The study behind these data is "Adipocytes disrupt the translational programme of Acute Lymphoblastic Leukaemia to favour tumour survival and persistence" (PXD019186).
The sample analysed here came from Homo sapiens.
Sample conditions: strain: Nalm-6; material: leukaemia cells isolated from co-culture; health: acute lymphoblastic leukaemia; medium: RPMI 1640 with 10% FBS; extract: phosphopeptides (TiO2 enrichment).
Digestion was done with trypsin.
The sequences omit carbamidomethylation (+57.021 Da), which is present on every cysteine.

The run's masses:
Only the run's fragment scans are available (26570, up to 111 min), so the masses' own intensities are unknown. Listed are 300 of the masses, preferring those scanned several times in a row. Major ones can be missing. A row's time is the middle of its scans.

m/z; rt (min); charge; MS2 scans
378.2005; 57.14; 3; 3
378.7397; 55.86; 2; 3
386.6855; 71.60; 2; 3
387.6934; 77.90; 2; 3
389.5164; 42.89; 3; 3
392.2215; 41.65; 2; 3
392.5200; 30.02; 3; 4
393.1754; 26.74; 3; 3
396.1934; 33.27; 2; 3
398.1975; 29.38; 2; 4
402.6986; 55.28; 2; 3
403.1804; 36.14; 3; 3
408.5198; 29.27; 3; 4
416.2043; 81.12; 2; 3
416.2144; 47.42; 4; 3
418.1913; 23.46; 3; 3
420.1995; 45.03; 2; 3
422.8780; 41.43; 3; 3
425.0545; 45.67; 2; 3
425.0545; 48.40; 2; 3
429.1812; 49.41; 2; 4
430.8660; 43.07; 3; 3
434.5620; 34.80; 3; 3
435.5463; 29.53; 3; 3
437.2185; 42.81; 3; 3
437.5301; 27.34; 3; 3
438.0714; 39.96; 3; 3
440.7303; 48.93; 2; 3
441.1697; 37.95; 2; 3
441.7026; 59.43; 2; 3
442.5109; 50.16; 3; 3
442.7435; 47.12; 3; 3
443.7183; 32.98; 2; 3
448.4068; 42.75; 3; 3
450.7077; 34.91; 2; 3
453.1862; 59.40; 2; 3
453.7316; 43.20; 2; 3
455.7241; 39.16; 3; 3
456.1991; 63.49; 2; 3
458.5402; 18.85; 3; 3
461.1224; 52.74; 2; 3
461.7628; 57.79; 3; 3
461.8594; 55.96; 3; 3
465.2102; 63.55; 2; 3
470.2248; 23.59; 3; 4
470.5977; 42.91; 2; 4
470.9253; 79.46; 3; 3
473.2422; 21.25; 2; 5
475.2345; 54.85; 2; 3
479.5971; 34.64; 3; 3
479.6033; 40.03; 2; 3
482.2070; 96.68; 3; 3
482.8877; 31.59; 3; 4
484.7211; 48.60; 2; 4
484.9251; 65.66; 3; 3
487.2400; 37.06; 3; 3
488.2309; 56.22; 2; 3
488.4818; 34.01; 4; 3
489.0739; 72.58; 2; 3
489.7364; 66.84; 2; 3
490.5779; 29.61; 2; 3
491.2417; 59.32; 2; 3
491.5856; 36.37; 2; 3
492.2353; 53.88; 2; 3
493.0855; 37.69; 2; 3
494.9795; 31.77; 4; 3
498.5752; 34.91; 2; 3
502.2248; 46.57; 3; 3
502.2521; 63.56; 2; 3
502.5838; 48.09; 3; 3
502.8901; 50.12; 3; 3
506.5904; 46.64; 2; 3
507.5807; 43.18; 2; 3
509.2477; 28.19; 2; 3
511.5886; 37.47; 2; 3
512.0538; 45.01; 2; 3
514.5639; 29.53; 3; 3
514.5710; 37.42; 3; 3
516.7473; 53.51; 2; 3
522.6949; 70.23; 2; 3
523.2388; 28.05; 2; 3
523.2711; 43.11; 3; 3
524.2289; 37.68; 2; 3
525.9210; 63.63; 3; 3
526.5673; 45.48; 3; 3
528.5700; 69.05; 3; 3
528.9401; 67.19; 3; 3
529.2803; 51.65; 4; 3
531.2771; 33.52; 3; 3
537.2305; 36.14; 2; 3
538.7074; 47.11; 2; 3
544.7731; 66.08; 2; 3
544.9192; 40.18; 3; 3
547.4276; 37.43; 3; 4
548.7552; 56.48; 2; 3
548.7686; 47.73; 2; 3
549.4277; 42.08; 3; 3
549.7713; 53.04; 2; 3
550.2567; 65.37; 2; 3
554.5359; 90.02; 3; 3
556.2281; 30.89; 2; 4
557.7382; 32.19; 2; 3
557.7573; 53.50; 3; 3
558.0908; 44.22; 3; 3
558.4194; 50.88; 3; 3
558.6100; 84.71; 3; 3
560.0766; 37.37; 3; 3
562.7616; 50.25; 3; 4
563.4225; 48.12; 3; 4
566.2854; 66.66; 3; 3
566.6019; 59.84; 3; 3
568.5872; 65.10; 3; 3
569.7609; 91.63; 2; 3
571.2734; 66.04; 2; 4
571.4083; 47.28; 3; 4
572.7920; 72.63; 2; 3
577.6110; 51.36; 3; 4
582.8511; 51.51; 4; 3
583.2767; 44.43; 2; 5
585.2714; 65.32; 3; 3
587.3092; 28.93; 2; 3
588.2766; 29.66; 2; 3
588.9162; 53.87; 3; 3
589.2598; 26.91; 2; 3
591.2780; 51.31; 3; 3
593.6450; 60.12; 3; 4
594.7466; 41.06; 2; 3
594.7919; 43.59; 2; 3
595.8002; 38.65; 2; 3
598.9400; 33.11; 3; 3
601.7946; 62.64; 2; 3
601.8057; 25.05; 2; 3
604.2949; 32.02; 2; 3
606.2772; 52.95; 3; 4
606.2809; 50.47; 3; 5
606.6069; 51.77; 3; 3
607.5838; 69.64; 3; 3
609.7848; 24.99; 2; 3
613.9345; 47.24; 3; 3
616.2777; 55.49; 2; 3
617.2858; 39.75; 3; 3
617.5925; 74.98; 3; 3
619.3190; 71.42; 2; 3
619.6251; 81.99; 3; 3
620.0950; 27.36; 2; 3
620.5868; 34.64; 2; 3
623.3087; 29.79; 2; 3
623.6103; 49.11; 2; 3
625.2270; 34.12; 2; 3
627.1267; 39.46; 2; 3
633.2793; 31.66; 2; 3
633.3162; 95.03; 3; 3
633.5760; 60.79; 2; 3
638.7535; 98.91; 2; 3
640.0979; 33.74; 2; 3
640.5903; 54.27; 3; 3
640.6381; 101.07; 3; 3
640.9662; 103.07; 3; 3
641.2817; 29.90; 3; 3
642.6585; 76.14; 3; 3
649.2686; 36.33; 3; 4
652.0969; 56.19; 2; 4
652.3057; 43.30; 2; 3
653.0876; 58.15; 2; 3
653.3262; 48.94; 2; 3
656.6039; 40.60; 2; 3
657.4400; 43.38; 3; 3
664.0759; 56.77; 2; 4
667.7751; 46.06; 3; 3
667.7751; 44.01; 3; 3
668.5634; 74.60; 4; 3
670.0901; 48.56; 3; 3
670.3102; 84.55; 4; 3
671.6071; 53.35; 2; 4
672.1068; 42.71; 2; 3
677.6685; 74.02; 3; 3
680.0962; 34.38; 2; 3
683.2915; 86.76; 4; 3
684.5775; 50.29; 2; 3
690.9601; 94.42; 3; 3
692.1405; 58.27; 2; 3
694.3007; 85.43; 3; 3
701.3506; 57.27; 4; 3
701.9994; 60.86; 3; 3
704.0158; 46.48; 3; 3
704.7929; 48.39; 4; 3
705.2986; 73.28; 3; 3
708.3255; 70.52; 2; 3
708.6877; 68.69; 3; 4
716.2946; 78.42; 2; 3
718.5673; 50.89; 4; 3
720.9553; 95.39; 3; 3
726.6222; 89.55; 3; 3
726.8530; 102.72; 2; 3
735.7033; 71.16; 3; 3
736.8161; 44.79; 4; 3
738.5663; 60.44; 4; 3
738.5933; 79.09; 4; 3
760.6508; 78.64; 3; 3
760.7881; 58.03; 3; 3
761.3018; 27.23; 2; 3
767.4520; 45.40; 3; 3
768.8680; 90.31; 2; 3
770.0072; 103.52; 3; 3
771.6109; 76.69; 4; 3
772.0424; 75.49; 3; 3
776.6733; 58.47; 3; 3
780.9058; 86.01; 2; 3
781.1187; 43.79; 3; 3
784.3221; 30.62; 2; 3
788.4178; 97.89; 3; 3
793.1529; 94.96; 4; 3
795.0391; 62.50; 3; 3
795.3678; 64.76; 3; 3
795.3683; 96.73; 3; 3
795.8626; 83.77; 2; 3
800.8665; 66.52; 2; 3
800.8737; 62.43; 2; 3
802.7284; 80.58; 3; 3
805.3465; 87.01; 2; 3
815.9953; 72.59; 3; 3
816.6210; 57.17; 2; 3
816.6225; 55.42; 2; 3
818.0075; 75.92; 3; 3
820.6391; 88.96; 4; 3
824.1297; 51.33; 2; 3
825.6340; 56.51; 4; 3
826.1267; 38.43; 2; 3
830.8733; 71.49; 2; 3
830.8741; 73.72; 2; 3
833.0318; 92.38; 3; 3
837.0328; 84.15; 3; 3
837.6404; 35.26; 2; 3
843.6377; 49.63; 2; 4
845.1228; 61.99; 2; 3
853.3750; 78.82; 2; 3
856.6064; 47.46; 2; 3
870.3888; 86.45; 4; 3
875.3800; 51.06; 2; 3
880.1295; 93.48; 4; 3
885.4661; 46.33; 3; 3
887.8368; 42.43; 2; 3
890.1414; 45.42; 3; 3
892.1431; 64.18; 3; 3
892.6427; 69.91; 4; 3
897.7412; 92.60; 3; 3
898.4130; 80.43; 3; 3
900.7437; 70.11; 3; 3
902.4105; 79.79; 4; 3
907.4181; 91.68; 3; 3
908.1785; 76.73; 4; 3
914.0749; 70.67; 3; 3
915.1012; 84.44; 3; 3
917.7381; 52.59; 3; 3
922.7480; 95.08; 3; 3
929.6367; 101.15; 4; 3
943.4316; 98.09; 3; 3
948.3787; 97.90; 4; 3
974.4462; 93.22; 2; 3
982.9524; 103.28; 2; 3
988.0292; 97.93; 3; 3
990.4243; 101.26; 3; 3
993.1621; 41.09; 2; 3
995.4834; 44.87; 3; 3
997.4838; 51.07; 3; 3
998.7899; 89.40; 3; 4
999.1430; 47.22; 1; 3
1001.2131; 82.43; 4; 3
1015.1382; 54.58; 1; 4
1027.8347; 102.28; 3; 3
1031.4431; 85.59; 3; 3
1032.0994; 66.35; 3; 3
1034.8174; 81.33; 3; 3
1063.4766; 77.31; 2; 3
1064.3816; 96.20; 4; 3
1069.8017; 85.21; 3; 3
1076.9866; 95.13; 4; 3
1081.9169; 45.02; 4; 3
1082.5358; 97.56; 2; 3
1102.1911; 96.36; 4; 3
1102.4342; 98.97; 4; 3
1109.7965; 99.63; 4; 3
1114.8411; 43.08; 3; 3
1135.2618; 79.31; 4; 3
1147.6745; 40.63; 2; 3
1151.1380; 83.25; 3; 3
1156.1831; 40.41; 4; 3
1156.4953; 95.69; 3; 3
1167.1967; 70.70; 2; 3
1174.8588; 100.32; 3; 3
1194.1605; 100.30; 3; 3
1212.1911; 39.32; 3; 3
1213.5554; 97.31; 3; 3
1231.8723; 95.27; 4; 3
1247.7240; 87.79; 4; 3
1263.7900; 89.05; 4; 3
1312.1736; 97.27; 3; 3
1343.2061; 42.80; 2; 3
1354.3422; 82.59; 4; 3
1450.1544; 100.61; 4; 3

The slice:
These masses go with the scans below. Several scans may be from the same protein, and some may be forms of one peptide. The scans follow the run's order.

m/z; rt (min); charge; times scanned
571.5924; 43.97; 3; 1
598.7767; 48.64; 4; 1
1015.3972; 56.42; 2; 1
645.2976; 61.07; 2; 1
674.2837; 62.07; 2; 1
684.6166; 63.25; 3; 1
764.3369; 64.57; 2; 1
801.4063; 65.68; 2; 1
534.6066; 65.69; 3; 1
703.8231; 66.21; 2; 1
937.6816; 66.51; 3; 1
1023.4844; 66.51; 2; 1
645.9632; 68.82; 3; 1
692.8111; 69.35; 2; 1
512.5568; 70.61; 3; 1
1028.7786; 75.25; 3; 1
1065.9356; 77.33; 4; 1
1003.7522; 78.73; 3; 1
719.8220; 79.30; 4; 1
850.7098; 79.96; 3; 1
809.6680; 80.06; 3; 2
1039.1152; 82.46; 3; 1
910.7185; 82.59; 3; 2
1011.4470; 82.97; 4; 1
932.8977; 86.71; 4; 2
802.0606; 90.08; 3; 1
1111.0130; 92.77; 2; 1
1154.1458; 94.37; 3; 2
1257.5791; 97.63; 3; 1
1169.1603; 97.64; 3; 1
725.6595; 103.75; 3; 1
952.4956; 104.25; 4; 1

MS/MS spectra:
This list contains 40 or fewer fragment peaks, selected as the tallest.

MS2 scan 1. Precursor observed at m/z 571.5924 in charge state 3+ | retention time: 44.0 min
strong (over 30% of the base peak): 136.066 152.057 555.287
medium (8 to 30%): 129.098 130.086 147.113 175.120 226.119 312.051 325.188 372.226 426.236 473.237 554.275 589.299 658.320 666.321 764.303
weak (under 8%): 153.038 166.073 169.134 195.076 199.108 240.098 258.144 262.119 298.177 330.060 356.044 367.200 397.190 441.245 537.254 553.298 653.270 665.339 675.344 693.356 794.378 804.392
Peaks accounted for: 130.086 (y1-NH3); 147.113 (y1); 199.108 (b2); 258.144 (y2-NH3); 298.177 (b3); 325.188 (int PVQ); 372.226 (y3); 426.236 (b4); 441.245 (y4-H3PO4); 555.287 (y5-H3PO4); 589.299 (b5); 653.270 (y5); 658.320 (b6-H2O); 764.303 (y6-NH3); 804.392 (b7)
Candidates:
  TPVQYSQQQNS[Phospho]PQK | firm
From: Proliferation marker protein Ki-67 (MKI67, P46013)

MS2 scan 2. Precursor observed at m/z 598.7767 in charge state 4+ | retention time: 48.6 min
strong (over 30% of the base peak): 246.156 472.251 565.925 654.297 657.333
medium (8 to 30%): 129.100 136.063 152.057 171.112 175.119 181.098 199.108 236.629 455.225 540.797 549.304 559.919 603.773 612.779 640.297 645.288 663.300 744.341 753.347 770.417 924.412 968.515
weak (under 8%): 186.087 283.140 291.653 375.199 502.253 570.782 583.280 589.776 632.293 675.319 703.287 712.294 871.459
Peaks accounted for: 171.112 (int LG); 175.119 (y1); 181.098 (int TP-H2O); 186.087 (int GQ); 199.108 (int TP); 236.629 (y4^2); 246.156 (y2); 283.140 (int PGQ); 291.653 (y5-H2O^2); 375.199 (y3); 455.225 (y4-NH3); 472.251 (y4); 583.280 (y5-NH3); 612.779 (b12-H3PO4^2); 657.333 (y6); 663.300 (b13-H3PO4^2); 703.287 (b13-H2O^2); 712.294 (b13^2); 770.417 (y7); 871.459 (y8); 968.515 (y9)
Candidates:
  SSPVNNHHS[Phospho]PGQTPTLGQPEAR at M+1 | tentative
  SS[Phospho]PVNNHHSPGQTPTLGQPEAR at M+1 | speculative
  S[Phospho]SPVNNHHSPGQTPTLGQPEAR at M+1 | speculative
The fragments leave the site open.
From: Centrosomal protein of 170 kDa (CEP170, Q5SW79) (or a close relative)

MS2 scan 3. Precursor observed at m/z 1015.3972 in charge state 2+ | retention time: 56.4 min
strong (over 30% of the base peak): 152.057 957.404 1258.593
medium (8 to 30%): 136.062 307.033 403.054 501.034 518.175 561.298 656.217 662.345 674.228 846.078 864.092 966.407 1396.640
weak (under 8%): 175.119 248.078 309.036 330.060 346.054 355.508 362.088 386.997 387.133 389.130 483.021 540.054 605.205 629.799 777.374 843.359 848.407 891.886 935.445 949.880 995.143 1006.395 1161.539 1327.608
Peaks accounted for: 175.119 (y1); 387.133 (int PCE); 389.130 (b3); 518.175 (b4); 561.298 (y5); 605.205 (b5); 629.799 (y12^2); 662.345 (y6); 674.228 (b6-H3PO4); 777.374 (y7); 848.407 (y8); 935.445 (y9); 949.880 (y17^2); 966.407 (precursor-H3PO4^2); 1006.395 (precursor-H2O^2); 1161.539 (y11); 1258.593 (y12); 1327.608 (y13-H3PO4)
Candidates:
  MPCESS[Phospho]PPESADTPTSTR | firm
From: Proliferation marker protein Ki-67 (MKI67, P46013)

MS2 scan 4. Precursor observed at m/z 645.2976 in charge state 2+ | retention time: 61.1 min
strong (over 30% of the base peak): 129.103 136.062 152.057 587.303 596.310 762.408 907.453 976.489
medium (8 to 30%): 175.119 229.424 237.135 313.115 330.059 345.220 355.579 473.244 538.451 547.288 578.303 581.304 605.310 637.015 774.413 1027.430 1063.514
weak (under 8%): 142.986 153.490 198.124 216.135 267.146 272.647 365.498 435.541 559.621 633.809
Peaks accounted for: 175.119 (y1); 198.124 (b2-H2O); 216.135 (b2); 345.220 (y3); 547.288 (y5); 596.310 (precursor-H3PO4^2); 907.453 (y8); 976.489 (y9-H3PO4); 1027.430 (b9-NH3); 1063.514 (y10-H3PO4)
Candidates:
  KSS[Phospho]FNVSDVAR | good
From: Rho GTPase-activating protein 45 (ARHGAP45, Q92619)

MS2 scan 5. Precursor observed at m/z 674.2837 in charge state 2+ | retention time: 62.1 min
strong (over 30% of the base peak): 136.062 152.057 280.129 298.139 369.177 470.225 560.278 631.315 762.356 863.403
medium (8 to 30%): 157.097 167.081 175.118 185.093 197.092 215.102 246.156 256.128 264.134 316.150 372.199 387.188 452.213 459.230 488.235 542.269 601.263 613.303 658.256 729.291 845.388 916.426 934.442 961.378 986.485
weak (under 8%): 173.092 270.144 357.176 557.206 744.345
Peaks accounted for: 173.092 (int TA); 175.118 (y1); 197.092 (b2-H2O); 215.102 (b2); 246.156 (y2); 298.139 (b3-H2O); 316.150 (b3); 369.177 (b4-H2O); 372.199 (y4-H3PO4); 387.188 (b4); 459.230 (y5-H3PO4); 470.225 (b5-H2O); 488.235 (b5); 557.206 (y5); 560.278 (y6-H3PO4); 601.263 (b6-H2O); 631.315 (y7-H3PO4); 658.256 (y6); 729.291 (y7); 762.356 (y8-H3PO4); 863.403 (y9-H3PO4); 934.442 (y10-H3PO4); 961.378 (y9)
Candidates:
  [Acetyl]-ATTATMATSGS[Phospho]AR | good
From: Eukaryotic initiation factor 4A-III (EIF4A3, P38919)

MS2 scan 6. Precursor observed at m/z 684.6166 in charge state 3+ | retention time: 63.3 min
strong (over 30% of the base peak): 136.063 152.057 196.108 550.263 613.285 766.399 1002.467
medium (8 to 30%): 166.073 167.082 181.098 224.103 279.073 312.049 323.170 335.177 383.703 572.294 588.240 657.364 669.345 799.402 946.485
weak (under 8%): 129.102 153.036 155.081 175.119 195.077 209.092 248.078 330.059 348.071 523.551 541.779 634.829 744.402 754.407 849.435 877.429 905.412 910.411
Peaks accounted for: 175.119 (y1); 323.170 (int PPQ); 335.177 (y5^2); 383.703 (y6^2); 550.263 (int PSNGPP); 572.294 (y4); 588.240 (b6-H3PO4); 634.829 (y11-H3PO4^2); 669.345 (y5); 766.399 (y6); 849.435 (y7-H3PO4); 910.411 (b9-H3PO4); 946.485 (y8-H3PO4)
Candidates:
  YS[Phospho]PSNGPPQPT[Phospho]PPPHYR | fair
  YSPS[Phospho]NGPPQPT[Phospho]PPPHYR | speculative
The fragments leave the site open.
From: Protein CBFA2T3 (CBFA2T3, O75081)

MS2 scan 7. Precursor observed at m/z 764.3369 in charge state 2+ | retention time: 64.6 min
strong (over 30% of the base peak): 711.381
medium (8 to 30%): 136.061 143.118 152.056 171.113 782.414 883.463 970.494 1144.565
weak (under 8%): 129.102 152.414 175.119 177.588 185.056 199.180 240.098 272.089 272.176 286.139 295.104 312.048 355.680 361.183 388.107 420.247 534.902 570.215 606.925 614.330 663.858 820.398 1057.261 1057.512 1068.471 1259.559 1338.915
Peaks accounted for: 143.118 (a2); 171.113 (b2); 175.119 (y1); 286.139 (b3); 361.183 (y3); 614.330 (y6-H3PO4); 711.381 (y7-H3PO4); 782.414 (y8-H3PO4); 883.463 (y9-H3PO4); 970.494 (y10-H3PO4); 1068.471 (y10); 1144.565 (y12-H3PO4)
Candidates:
  GLDSSSTAPS[Phospho]ALGER | firm
From: Period circadian protein homolog 1 (PER1, O15534)

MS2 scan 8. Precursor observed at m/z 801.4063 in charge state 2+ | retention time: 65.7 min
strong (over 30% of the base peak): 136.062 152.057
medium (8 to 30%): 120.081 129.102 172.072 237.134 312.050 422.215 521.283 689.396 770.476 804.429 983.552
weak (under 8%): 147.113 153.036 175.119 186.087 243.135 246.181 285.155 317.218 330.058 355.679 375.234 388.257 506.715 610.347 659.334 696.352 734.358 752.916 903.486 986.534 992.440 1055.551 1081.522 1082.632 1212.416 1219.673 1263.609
Peaks accounted for: 129.102 (y1-H2O); 147.113 (y1); 186.087 (b2); 246.181 (y2); 285.155 (b3); 317.218 (y3); 388.257 (y4); 422.215 (b4); 506.715 (b10-H2O^2); 521.283 (b5); 610.347 (y13-H3PO4^2); 659.334 (y13^2); 734.358 (b8-H3PO4); 770.476 (y8); 983.552 (y11-H3PO4); 1081.522 (y11); 1082.632 (y12-H3PO4); 1219.673 (y13-H3PO4)
Candidates:
  NAVHVSGS[Phospho]PTALAAVK | fair
  NAVHVS[Phospho]GSPTALAAVK | speculative
The fragments leave the site open.
From: Transcriptional regulator QRICH1 (QRICH1, Q2TAL8)

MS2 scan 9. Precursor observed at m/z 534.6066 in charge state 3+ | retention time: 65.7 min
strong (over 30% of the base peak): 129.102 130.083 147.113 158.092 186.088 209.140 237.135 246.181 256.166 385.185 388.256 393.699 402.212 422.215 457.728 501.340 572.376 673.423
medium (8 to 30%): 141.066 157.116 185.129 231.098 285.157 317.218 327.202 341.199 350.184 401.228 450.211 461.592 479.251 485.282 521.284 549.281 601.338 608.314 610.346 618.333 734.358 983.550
Peaks accounted for: 129.102 (y1-H2O); 147.113 (y1); 158.092 (a2); 185.129 (int AL); 186.088 (b2); 209.140 (int VH-CO); 237.135 (int VH); 246.181 (y2); 256.166 (int ALA); 285.157 (b3); 317.218 (y3); 327.202 (int ALAA); 388.256 (y4); 422.215 (b4); 501.340 (y5); 521.284 (b5); 572.376 (y6); 608.314 (b6); 610.346 (y13-H3PO4^2); 673.423 (y7); 734.358 (b8-H3PO4); 983.550 (y11-H3PO4)
Candidates:
  NAVHVSGS[Phospho]PTALAAVK | good
  NAVHVS[Phospho]GSPTALAAVK | speculative
The fragments leave the site open.
From: Transcriptional regulator QRICH1 (QRICH1, Q2TAL8)

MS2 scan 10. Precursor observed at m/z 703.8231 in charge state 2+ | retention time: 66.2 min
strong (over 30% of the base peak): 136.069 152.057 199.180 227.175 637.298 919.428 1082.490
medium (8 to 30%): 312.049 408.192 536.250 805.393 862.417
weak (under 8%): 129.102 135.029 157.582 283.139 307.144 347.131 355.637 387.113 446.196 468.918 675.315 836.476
Peaks accounted for: 129.102 (y1-H2O); 199.180 (a2); 227.175 (b2); 307.144 (y2); 408.192 (y3); 536.250 (y5); 637.298 (y6); 805.393 (y8-H3PO4); 862.417 (y9-H3PO4); 919.428 (y10-H3PO4); 1082.490 (b11-H2O)
Candidates:
  IIYGGS[Phospho]VTGATCK | firm
From: Triosephosphate isomerase (TPI1, P60174)

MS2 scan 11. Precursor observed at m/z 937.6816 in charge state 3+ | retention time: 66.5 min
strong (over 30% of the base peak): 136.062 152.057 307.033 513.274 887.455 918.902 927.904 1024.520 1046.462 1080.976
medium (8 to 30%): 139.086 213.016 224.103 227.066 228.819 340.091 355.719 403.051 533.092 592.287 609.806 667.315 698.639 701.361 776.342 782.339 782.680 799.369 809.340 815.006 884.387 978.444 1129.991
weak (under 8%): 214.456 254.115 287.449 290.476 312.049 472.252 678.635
Peaks accounted for: 340.091 (b3); 513.274 (y5); 609.806 (y12^2); 667.315 (y13^2); 701.361 (y7); 884.387 (y17^2); 887.455 (y9); 918.902 (y18-H2O^2); 927.904 (y18^2); 1024.520 (y10)
Candidates:
  ATS[Phospho]PS[Phospho]S[Phospho]SVSGDFDDGHHSVSTPGPSR | speculative
  ATS[Phospho]PSS[Phospho]S[Phospho]VSGDFDDGHHSVSTPGPSR | speculative
  ATS[Phospho]PS[Phospho]SS[Phospho]VSGDFDDGHHSVSTPGPSR | speculative
  ATS[Phospho]PS[Phospho]SSVS[Phospho]GDFDDGHHSVSTPGPSR | speculative
The fragments leave the site open.
From: Protein polybromo-1 (PBRM1, Q86U86), if the peptide is right

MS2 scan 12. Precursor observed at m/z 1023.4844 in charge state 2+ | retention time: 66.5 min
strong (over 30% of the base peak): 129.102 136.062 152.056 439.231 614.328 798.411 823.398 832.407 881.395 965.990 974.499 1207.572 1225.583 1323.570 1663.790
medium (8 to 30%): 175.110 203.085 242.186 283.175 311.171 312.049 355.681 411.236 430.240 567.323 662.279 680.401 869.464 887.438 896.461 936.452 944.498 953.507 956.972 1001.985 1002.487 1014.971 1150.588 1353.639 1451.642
Peaks accounted for: 242.186 (b2); 823.398 (y7); 887.438 (b16-H3PO4^2); 936.452 (b7); 974.499 (precursor-H3PO4^2); 1014.971 (precursor-NH3^2)
Candidates:
  KIRLDT[Phospho]ETEGVPS[Phospho]TAIR | tentative
  KIRLDT[Phospho]ETEGVPST[Phospho]AIR | speculative
  KIRLDTET[Phospho]EGVPS[Phospho]TAIR | speculative
  KIRLDT[Phospho]ET[Phospho]EGVPSTAIR | speculative
The fragments leave the site open.
From: Cyclin-dependent kinase 2 (CDK2, P24941), if the peptide is right

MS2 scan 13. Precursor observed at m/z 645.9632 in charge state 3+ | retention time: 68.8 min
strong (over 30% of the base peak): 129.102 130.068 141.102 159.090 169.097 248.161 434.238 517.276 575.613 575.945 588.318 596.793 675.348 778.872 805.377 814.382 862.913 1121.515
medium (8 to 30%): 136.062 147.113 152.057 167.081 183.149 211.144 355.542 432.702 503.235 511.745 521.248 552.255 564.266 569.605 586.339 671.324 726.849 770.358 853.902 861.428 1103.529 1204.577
Peaks accounted for: 129.102 (y1-H2O); 141.102 (int PA-CO); 147.113 (y1); 159.090 (Imm-W); 169.097 (int PA); 183.149 (a2); 211.144 (b2); 248.161 (y2); 434.238 (y3); 517.276 (y4-H3PO4); 521.248 (int PASQH); 588.318 (y5-H3PO4); 671.324 (y11-H3PO4^2); 675.348 (y6-H3PO4); 778.872 (y13-H3PO4^2); 814.382 (y14-H3PO4^2); 861.428 (y7-H3PO4); 862.913 (y15-H3PO4^2); 1103.529 (y9-H3PO4); 1204.577 (y10-H3PO4)
Candidates:
  IPASQHTQNWSAT[Phospho]WTK | good
From: Vinexin (SORBS3, O60504)

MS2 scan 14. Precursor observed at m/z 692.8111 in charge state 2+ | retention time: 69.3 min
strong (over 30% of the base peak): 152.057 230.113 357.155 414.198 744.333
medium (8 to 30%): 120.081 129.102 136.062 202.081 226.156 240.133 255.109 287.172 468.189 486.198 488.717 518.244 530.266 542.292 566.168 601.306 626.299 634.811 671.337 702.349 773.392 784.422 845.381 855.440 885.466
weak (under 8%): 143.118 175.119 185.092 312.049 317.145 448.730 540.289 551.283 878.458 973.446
Peaks accounted for: 120.081 (Imm-F); 230.113 (y2); 255.109 (b3-H3PO4); 317.145 (y3); 414.198 (y4); 542.292 (y5); 551.283 (y10-H3PO4^2); 671.337 (y6); 784.422 (y7); 885.466 (y8)
Candidates:
  QGS[Phospho]FTIEKPSPN | firm
From: Centrosomal protein of 170 kDa (CEP170, Q5SW79)

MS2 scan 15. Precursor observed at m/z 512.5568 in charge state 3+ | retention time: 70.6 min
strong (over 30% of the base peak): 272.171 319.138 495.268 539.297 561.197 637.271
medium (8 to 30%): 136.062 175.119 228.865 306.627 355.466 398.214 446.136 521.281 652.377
Peaks accounted for: 175.119 (y1); 272.171 (y2); 319.138 (y5^2); 539.297 (y5-H3PO4); 561.197 (b5); 637.271 (y5); 652.377 (y6-H3PO4)
Candidates:
  LCDDGPQLPTS[Phospho]PR | good
  LCDDGPQLPT[Phospho]SPR | speculative
The fragments leave the site open.
From: Vinexin (SORBS3, O60504)

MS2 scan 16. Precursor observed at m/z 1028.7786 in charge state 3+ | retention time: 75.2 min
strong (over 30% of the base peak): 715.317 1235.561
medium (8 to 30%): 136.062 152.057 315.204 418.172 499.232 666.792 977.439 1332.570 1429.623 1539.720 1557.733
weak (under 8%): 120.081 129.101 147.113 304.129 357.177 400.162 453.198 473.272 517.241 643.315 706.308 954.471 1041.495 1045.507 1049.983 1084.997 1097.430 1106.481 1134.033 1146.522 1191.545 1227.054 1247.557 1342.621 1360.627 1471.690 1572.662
Peaks accounted for: 120.081 (Imm-F); 129.101 (y1-H2O); 147.113 (y1); 304.129 (b3-H3PO4); 315.204 (y3); 418.172 (b4-H3PO4); 453.198 (int PPEE); 473.272 (y5); 517.241 (b5-H3PO4); 666.792 (y13^2); 706.308 (y14-H2O^2); 715.317 (y14^2); 977.439 (y10); 1045.507 (b10-H3PO4); 1084.997 (y22^2); 1106.481 (y11); 1227.054 (y25-NH3^2); 1235.561 (y25^2); 1332.570 (y13); 1342.621 (b13-H3PO4); 1429.623 (y14); 1557.733 (b16-H3PO4)
Candidates:
  S[Phospho]SFNVSDVARPEAAGSPPEEGGCTEGTPAK | tentative
  SS[Phospho]FNVSDVARPEAAGSPPEEGGCTEGTPAK | tentative
The fragments leave the site open.
From: Rho GTPase-activating protein 45 (ARHGAP45, Q92619)

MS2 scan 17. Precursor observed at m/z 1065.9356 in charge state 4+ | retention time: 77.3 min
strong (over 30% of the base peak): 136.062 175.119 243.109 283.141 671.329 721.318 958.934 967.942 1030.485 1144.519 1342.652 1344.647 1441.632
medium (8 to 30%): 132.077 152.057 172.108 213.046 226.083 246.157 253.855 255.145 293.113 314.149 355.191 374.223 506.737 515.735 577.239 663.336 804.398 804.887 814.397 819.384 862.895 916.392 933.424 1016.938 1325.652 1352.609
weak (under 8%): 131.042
Peaks accounted for: nothing assigned
Candidates: unassigned

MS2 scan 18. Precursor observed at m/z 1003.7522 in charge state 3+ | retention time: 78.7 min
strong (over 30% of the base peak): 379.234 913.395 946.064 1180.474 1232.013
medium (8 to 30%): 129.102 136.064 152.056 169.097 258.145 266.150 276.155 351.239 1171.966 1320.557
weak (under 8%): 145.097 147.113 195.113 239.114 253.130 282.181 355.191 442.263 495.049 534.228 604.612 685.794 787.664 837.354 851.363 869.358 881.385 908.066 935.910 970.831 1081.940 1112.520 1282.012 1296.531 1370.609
Peaks accounted for: 129.102 (y1-H2O); 145.097 (a2); 147.113 (y1); 258.145 (y2-H2O); 266.150 (int APP); 276.155 (y2); 282.181 (int PAL); 379.234 (int PPAL); 685.794 (y11^2); 851.363 (y7-H2O); 869.358 (y7); 1112.520 (y9); 1180.474 (y20-H3PO4^2); 1370.609 (y11)
Candidates:
  TAPPALPTGYDS[Phospho]EEEEESRPMSYDEK at M+1 | speculative
  TAPPALPT[Phospho]GYDSEEEEESRPMSYDEK at M+1 | speculative
The fragments leave the site open.
From: Bromodomain-containing protein 2 (BRD2, P25440), if the peptide is right

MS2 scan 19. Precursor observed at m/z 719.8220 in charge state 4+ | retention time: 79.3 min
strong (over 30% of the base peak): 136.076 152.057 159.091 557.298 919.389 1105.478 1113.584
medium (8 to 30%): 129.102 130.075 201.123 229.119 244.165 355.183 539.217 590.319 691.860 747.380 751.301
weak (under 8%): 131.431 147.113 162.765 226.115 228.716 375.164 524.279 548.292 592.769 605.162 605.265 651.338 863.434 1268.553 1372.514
Peaks accounted for: 129.102 (y1-H2O); 136.076 (Imm-Y); 147.113 (y1); 159.091 (Imm-W); 524.279 (int PGPGSK); 539.217 (b5); 548.292 (y12-H2O^2); 557.298 (y12^2); 590.319 (y6); 691.860 (y14-H3PO4^2); 751.301 (b7); 919.389 (b9); 1105.478 (b10); 1113.584 (y12); 1268.553 (b11)
Candidates:
  DASQHPDPAWYQT[Phospho]WPGPGSKPSASTK | fair
  DASQHPDPAWY[Phospho]QTWPGPGSKPSASTK | speculative
The fragments leave the site open.
From: Vinexin (SORBS3, O60504)

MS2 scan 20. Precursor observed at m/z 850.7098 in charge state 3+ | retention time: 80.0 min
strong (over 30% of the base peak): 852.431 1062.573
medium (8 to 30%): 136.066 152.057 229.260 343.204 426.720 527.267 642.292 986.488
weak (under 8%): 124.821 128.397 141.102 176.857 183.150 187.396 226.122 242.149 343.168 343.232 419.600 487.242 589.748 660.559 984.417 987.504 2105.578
Peaks accounted for: 242.149 (int LQ); 426.720 (y7^2); 527.267 (y4); 642.292 (y5); 852.431 (y7); 1062.573 (y9)
Candidates:
  STLQDSDEYS[Phospho]NPAPLPLDQHSR | speculative
  S[Phospho]TLQDSDEYSNPAPLPLDQHSR | speculative
  STLQDS[Phospho]DEYSNPAPLPLDQHSR | speculative
  ST[Phospho]LQDSDEYSNPAPLPLDQHSR | speculative
The fragments leave the site open.
From: Leupaxin (LPXN, O60711), if the peptide is right

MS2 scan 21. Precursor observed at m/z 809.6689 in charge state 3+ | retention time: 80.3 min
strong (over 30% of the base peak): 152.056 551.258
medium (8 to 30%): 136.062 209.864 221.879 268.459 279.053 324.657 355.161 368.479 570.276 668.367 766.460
Peaks accounted for: 324.657 (b6^2); 551.258 (b5); 668.367 (y6)
Candidates:
  HQDGLPYIDDS[Phospho]PSSS[Phospho]PHLSSK | speculative
  HQDGLPYIDDS[Phospho]PSS[Phospho]SPHLSSK | speculative
  HQDGLPYIDDS[Phospho]PS[Phospho]SSPHLSSK | speculative
  HQDGLPYIDDSPS[Phospho]SS[Phospho]PHLSSK | speculative
The fragments leave the site open.
From: Breakpoint cluster region protein (BCR, P11274), if the peptide is right

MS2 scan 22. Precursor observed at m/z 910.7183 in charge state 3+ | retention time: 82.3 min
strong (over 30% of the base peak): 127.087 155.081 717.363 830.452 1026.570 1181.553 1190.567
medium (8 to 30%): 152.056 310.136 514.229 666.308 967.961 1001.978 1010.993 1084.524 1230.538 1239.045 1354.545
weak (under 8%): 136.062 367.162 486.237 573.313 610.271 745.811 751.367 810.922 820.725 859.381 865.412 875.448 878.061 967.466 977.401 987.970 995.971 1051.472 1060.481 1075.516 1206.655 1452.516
Peaks accounted for: 127.087 (a2); 155.081 (b2); 367.162 (b4); 486.237 (a5); 514.229 (b5); 573.313 (y7); 717.363 (y9); 810.922 (y17-H3PO4^2); 830.452 (y10); 875.448 (y18-H3PO4^2); 878.061 (precursor-H3PO4^3); 1026.570 (y12); 1190.567 (y13-NH3); 1206.655 (y14-H3PO4)
Candidates:
  GPPDFS[Phospho]SDEEREPT[Phospho]PVLGSGAAAAGR | tentative
  GPPDFSS[Phospho]DEEREPT[Phospho]PVLGSGAAAAGR | speculative
The fragments leave the site open.
From: Lamina-associated polypeptide 2, isoform alpha (TMPO, P42166)

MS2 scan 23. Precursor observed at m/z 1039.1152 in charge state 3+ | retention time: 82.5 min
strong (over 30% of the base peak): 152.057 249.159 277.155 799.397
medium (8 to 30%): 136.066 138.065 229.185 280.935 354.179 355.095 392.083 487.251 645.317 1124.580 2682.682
Peaks accounted for: nothing assigned
Candidates: unidentified

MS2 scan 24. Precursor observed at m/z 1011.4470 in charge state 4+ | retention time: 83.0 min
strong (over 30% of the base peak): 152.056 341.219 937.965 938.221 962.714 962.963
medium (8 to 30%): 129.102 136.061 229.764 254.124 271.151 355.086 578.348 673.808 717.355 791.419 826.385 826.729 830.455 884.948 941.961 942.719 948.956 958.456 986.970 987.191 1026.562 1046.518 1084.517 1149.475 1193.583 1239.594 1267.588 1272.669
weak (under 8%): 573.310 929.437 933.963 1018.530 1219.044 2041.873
Peaks accounted for: 254.124 (b2-NH3); 271.151 (b2); 573.310 (y7); 578.348 (b5); 717.355 (y9); 791.419 (b16-H3PO4^2); 830.455 (y10); 941.961 (y19^2); 986.970 (precursor-H3PO4^4); 1018.530 (b10); 1026.562 (y12); 1272.669 (b13-H3PO4)
Candidates:
  NRPPLPAGTNS[Phospho]KGPPDFS[Phospho]S[Phospho]DEEREPTPVLGSGAAAAGR | speculative
  NRPPLPAGTNS[Phospho]KGPPDFSS[Phospho]DEEREPT[Phospho]PVLGSGAAAAGR | speculative
  NRPPLPAGTNS[Phospho]KGPPDFS[Phospho]SDEEREPT[Phospho]PVLGSGAAAAGR | speculative
  NRPPLPAGT[Phospho]NSKGPPDFS[Phospho]S[Phospho]DEEREPTPVLGSGAAAAGR | speculative
The fragments leave the site open.
From: Lamina-associated polypeptide 2, isoform alpha (TMPO, P42166), if the peptide is right

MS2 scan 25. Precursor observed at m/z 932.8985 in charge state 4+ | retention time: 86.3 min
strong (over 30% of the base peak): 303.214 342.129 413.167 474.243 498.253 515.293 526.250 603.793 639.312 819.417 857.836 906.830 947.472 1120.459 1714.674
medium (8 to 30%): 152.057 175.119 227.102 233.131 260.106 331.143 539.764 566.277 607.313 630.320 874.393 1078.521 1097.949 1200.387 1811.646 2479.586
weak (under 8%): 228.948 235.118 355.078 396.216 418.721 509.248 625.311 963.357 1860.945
Peaks accounted for: nothing assigned
Candidates: no peptide assigned

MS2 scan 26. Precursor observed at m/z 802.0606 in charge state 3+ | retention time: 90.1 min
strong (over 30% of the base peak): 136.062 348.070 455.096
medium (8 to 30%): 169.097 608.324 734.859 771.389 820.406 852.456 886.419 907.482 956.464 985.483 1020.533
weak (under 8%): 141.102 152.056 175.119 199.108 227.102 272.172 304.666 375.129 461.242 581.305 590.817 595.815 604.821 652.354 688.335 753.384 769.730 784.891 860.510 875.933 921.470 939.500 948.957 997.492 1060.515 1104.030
Peaks accounted for: 175.119 (y1); 304.666 (y5^2); 461.242 (b9-H3PO4^2); 581.305 (b5); 604.821 (b12-H3PO4^2); 608.324 (y5); 753.384 (b7); 771.389 (y6); 852.456 (b8); 886.419 (y7); 921.470 (b9-H3PO4); 985.483 (y8)
Candidates:
  PRPTEATVS[Phospho]LSSLVDYPHQAR | tentative
  PRPTEATVSLS[Phospho]SLVDYPHQAR | speculative
  PRPTEATVSLSS[Phospho]LVDYPHQAR | speculative
The fragments leave the site open.
From: Rho GTPase-activating protein 45 (ARHGAP45, Q92619)

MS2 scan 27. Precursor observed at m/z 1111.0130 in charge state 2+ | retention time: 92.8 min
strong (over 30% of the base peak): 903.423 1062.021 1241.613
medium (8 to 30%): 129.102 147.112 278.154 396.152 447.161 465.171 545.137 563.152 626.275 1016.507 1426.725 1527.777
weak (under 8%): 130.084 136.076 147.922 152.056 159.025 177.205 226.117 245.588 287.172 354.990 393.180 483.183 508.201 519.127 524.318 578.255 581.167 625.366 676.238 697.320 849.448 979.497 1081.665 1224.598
Peaks accounted for: 129.102 (y1-H2O); 130.084 (y1-NH3); 147.112 (y1); 226.117 (int PGA); 278.154 (y2); 287.172 (int TGK); 393.180 (y3); 396.152 (b4-H3PO4); 483.183 (b5-H3PO4); 508.201 (y4); 563.152 (b5-H2O); 581.167 (b5); 626.275 (int PANLDD); 676.238 (b6-H2O); 697.320 (b7-H3PO4); 903.423 (y8); 1016.507 (y9); 1062.021 (precursor-H3PO4^2); 1224.598 (y12-NH3); 1241.613 (y12); 1426.725 (y14); 1527.777 (y15)
Candidates:
  [Gln->pyro-Glu]-QNS[Phospho]TSLTGKPGALPANLDDMK | tentative
  [Gln->pyro-Glu]-QNSTS[Phospho]LTGKPGALPANLDDMK | speculative
  [Gln->pyro-Glu]-QNST[Phospho]SLTGKPGALPANLDDMK | speculative
The fragments leave the site open.
From: Myocardin-related transcription factor A (MRTFA, Q969V6)

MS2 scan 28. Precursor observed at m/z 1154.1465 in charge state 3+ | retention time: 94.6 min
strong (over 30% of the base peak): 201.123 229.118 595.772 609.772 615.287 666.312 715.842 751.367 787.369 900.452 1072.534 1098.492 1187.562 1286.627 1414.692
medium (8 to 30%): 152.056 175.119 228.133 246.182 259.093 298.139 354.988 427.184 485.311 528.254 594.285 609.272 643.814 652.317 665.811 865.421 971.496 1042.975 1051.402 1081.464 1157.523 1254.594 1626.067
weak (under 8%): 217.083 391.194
Peaks accounted for: 175.119 (y1); 201.123 (a2); 217.083 (int SE); 228.133 (int VQ); 229.118 (b2); 259.093 (int EE); 298.139 (b3-H2O); 391.194 (y3); 427.184 (b4-H2O); 528.254 (y4); 594.285 (y11^2); 615.287 (y5); 643.814 (y12^2); 787.369 (y7); 900.452 (y8); 971.496 (y9); 1042.975 (y19-H3PO4^2); 1051.402 (b10); 1072.534 (y10); 1187.562 (y11); 1254.594 (y23-H3PO4^2); 1286.627 (y12); 1414.692 (y13)
Candidates:
  DISEGGES[Phospho]PVVQS[Phospho]DEEEVQVDTALATSHTDR | good
  DIS[Phospho]EGGESPVVQS[Phospho]DEEEVQVDTALATSHTDR | speculative
The fragments leave the site open.
From: Dysbindin (DTNBP1, Q96EV8)

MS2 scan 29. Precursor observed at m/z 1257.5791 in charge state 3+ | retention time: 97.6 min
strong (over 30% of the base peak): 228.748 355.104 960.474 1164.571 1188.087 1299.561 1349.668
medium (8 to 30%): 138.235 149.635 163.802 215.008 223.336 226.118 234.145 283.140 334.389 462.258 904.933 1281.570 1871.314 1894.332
Peaks accounted for: 226.118 (int QP); 234.145 (y2); 283.140 (int PGQ); 462.258 (y4); 904.933 (y18^2); 960.474 (y10); 1164.571 (y12); 1299.561 (b16-H3PO4); 1349.668 (y14)
Candidates:
  ASGAGGAGGQAYS[Phospho]PGQPQGLLGPQAYGQGFGGGQAQDLSK | tentative
  AS[Phospho]GAGGAGGQAYSPGQPQGLLGPQAYGQGFGGGQAQDLSK | speculative
The fragments leave the site open.
From: Proline-rich protein 12 (PRR12, Q9ULL5), if the peptide is right

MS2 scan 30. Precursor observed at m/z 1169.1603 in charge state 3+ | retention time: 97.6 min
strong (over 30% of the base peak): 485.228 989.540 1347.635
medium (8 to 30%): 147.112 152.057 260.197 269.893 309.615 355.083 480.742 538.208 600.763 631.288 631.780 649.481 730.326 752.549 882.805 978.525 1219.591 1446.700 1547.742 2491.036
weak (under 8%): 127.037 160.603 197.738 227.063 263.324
Peaks accounted for: 147.112 (y1); 227.063 (b2-H2O); 260.197 (y2); 485.228 (y7^2); 1219.591 (y9)
Candidates:
  EDVPVEMSNGEPGCHY[Phospho]FEQLHYNDMWLK at M+1 | speculative
  EDVPVEMS[Phospho]NGEPGCHYFEQLHYNDMWLK at M+1 | speculative
  EDVPVEMS[Phospho]N[Deamidated]GEPGCHYFEQLHYNDMWLK | speculative
From: Protein polybromo-1 (PBRM1, Q86U86), if the peptide is right

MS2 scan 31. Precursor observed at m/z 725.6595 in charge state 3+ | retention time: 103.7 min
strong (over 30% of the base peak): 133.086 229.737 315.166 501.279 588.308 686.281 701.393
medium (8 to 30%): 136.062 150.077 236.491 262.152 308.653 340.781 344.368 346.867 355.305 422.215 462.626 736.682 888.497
Peaks accounted for: 262.152 (y2); 315.166 (b3); 501.279 (y5-H3PO4); 588.308 (y6-H3PO4); 686.281 (y6); 701.393 (y7-H3PO4)
Candidates:
  NSLLAGGDDDTMSVISGIS[Phospho]SR | fair
  NSLLAGGDDDTMSVISGISS[Phospho]R | speculative
The fragments leave the site open.
From: Cohesin subunit SA-2 (STAG2, Q8N3U4)

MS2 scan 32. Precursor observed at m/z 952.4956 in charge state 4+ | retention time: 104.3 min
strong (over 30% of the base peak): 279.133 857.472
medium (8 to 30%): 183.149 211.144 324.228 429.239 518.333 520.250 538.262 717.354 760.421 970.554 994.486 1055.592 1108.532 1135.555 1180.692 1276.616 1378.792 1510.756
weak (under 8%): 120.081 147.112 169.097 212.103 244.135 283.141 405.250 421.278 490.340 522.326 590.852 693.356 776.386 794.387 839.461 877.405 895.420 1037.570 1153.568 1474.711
Peaks accounted for: 147.112 (y1); 169.097 (int PA); 183.149 (int PL-CO); 211.144 (int PL); 212.103 (int GGP); 283.141 (int GGPA); 324.228 (int PLL); 405.250 (int PPPL); 421.278 (int PPLL); 429.239 (y9^2); 518.333 (int PPPLL); 522.326 (int PTPLL); 538.262 (b6-H3PO4); 590.852 (y12^2); 760.421 (y8); 839.461 (y9-H2O); 857.472 (y9); 970.554 (y10); 1055.592 (b11-H3PO4); 1135.555 (b11-H2O); 1153.568 (b11); 1180.692 (y12); 1378.792 (y14)
Candidates:
  AS[Phospho]PATQPPPLLPPSATGPDATVGGPAPTPLLPPSATASVK | tentative
  ASPAT[Phospho]QPPPLLPPSATGPDATVGGPAPTPLLPPSATASVK | speculative
The fragments leave the site open.
From: KH domain-containing, RNA-binding, signal transduction-associated protein 1 (KHDRBS1, Q07666), if the peptide is right

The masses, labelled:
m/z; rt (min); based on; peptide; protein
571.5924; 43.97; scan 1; TPVQYSQQQNS[Phospho]PQK; MKI67
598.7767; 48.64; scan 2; SSPVNNHHS[Phospho]PGQTPTLGQPEAR at M+1 (site uncertain); CEP170 (or a close relative)
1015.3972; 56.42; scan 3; MPCESS[Phospho]PPESADTPTSTR; MKI67
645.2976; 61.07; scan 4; KSS[Phospho]FNVSDVAR; ARHGAP45
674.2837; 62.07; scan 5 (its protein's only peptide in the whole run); [Acetyl]-ATTATMATSGS[Phospho]AR; EIF4A3 (rests on one peptide)
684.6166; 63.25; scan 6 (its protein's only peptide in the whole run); YS[Phospho]PSNGPPQPT[Phospho]PPPHYR (site uncertain); CBFA2T3 (rests on one peptide)
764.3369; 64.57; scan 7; GLDSSSTAPS[Phospho]ALGER; PER1
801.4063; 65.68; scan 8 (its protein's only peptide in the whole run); NAVHVSGS[Phospho]PTALAAVK (site uncertain); QRICH1 (rests on one peptide)
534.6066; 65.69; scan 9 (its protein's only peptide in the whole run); NAVHVSGS[Phospho]PTALAAVK (site uncertain); QRICH1 (rests on one peptide)
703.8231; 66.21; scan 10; IIYGGS[Phospho]VTGATCK; TPI1
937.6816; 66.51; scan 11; ATS[Phospho]PS[Phospho]S[Phospho]SVSGDFDDGHHSVSTPGPSR (only a guess); PBRM1, if the peptide is right
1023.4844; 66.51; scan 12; KIRLDT[Phospho]ETEGVPS[Phospho]TAIR (only a guess); CDK2, if the peptide is right
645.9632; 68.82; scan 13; IPASQHTQNWSAT[Phospho]WTK; SORBS3
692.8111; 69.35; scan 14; QGS[Phospho]FTIEKPSPN; CEP170
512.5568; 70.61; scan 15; LCDDGPQLPTS[Phospho]PR (site uncertain); SORBS3
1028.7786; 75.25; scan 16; S[Phospho]SFNVSDVARPEAAGSPPEEGGCTEGTPAK (site uncertain); ARHGAP45
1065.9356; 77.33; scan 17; unknown; -
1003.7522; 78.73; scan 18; TAPPALPTGYDS[Phospho]EEEEESRPMSYDEK at M+1 (only a guess); BRD2, if the peptide is right
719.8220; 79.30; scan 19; DASQHPDPAWYQT[Phospho]WPGPGSKPSASTK (site uncertain); SORBS3
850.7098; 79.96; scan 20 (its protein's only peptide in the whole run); STLQDSDEYS[Phospho]NPAPLPLDQHSR (only a guess); LPXN, if the peptide is right (rests on one peptide)
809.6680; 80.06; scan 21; HQDGLPYIDDS[Phospho]PSSS[Phospho]PHLSSK (only a guess); BCR, if the peptide is right
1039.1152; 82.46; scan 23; unknown; -
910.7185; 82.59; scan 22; GPPDFS[Phospho]SDEEREPT[Phospho]PVLGSGAAAAGR (site uncertain); TMPO
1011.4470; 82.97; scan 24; NRPPLPAGTNS[Phospho]KGPPDFS[Phospho]S[Phospho]DEEREPTPVLGSGAAAAGR (only a guess); TMPO, if the peptide is right
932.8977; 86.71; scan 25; unknown; -
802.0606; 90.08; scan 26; PRPTEATVS[Phospho]LSSLVDYPHQAR (site uncertain); ARHGAP45
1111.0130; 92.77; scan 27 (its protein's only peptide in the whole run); [Gln->pyro-Glu]-QNS[Phospho]TSLTGKPGALPANLDDMK (site uncertain); MRTFA (rests on one peptide)
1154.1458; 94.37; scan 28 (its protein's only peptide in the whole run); DISEGGES[Phospho]PVVQS[Phospho]DEEEVQVDTALATSHTDR (site uncertain); DTNBP1 (rests on one peptide)
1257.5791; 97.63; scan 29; ASGAGGAGGQAYS[Phospho]PGQPQGLLGPQAYGQGFGGGQAQDLSK (only a guess); PRR12, if the peptide is right
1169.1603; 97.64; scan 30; EDVPVEMSNGEPGCHY[Phospho]FEQLHYNDMWLK at M+1 (only a guess); PBRM1, if the peptide is right
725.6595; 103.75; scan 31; NSLLAGGDDDTMSVISGIS[Phospho]SR (site uncertain); STAG2
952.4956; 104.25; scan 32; AS[Phospho]PATQPPPLLPPSATGPDATVGGPAPTPLLPPSATASVK (only a guess); KHDRBS1, if the peptide is right

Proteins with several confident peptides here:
- Scans 1 and 3: 2 peptides of Proliferation marker protein Ki-67 (MKI67, P46013). These scans cover residues 347-360 and 1371-1388 of its 3256 residues.
- Scans 2 and 14: 2 peptides of Centrosomal protein of 170 kDa (CEP170, Q5SW79). These scans cover residues 836-847 and 1521-1542 of its 1584 residues. 1 of the peptides could also come from a close relative.
- Scans 4, 16 and 26: 3 peptides of Rho GTPase-activating protein 45 (ARHGAP45, Q92619). These scans cover residues 576-606 and 941-961 of its 1136 residues.
- Scans 13, 15 and 19: 3 peptides of Vinexin (SORBS3, O60504). These scans cover residues 68-109 and 520-532 of its 671 residues.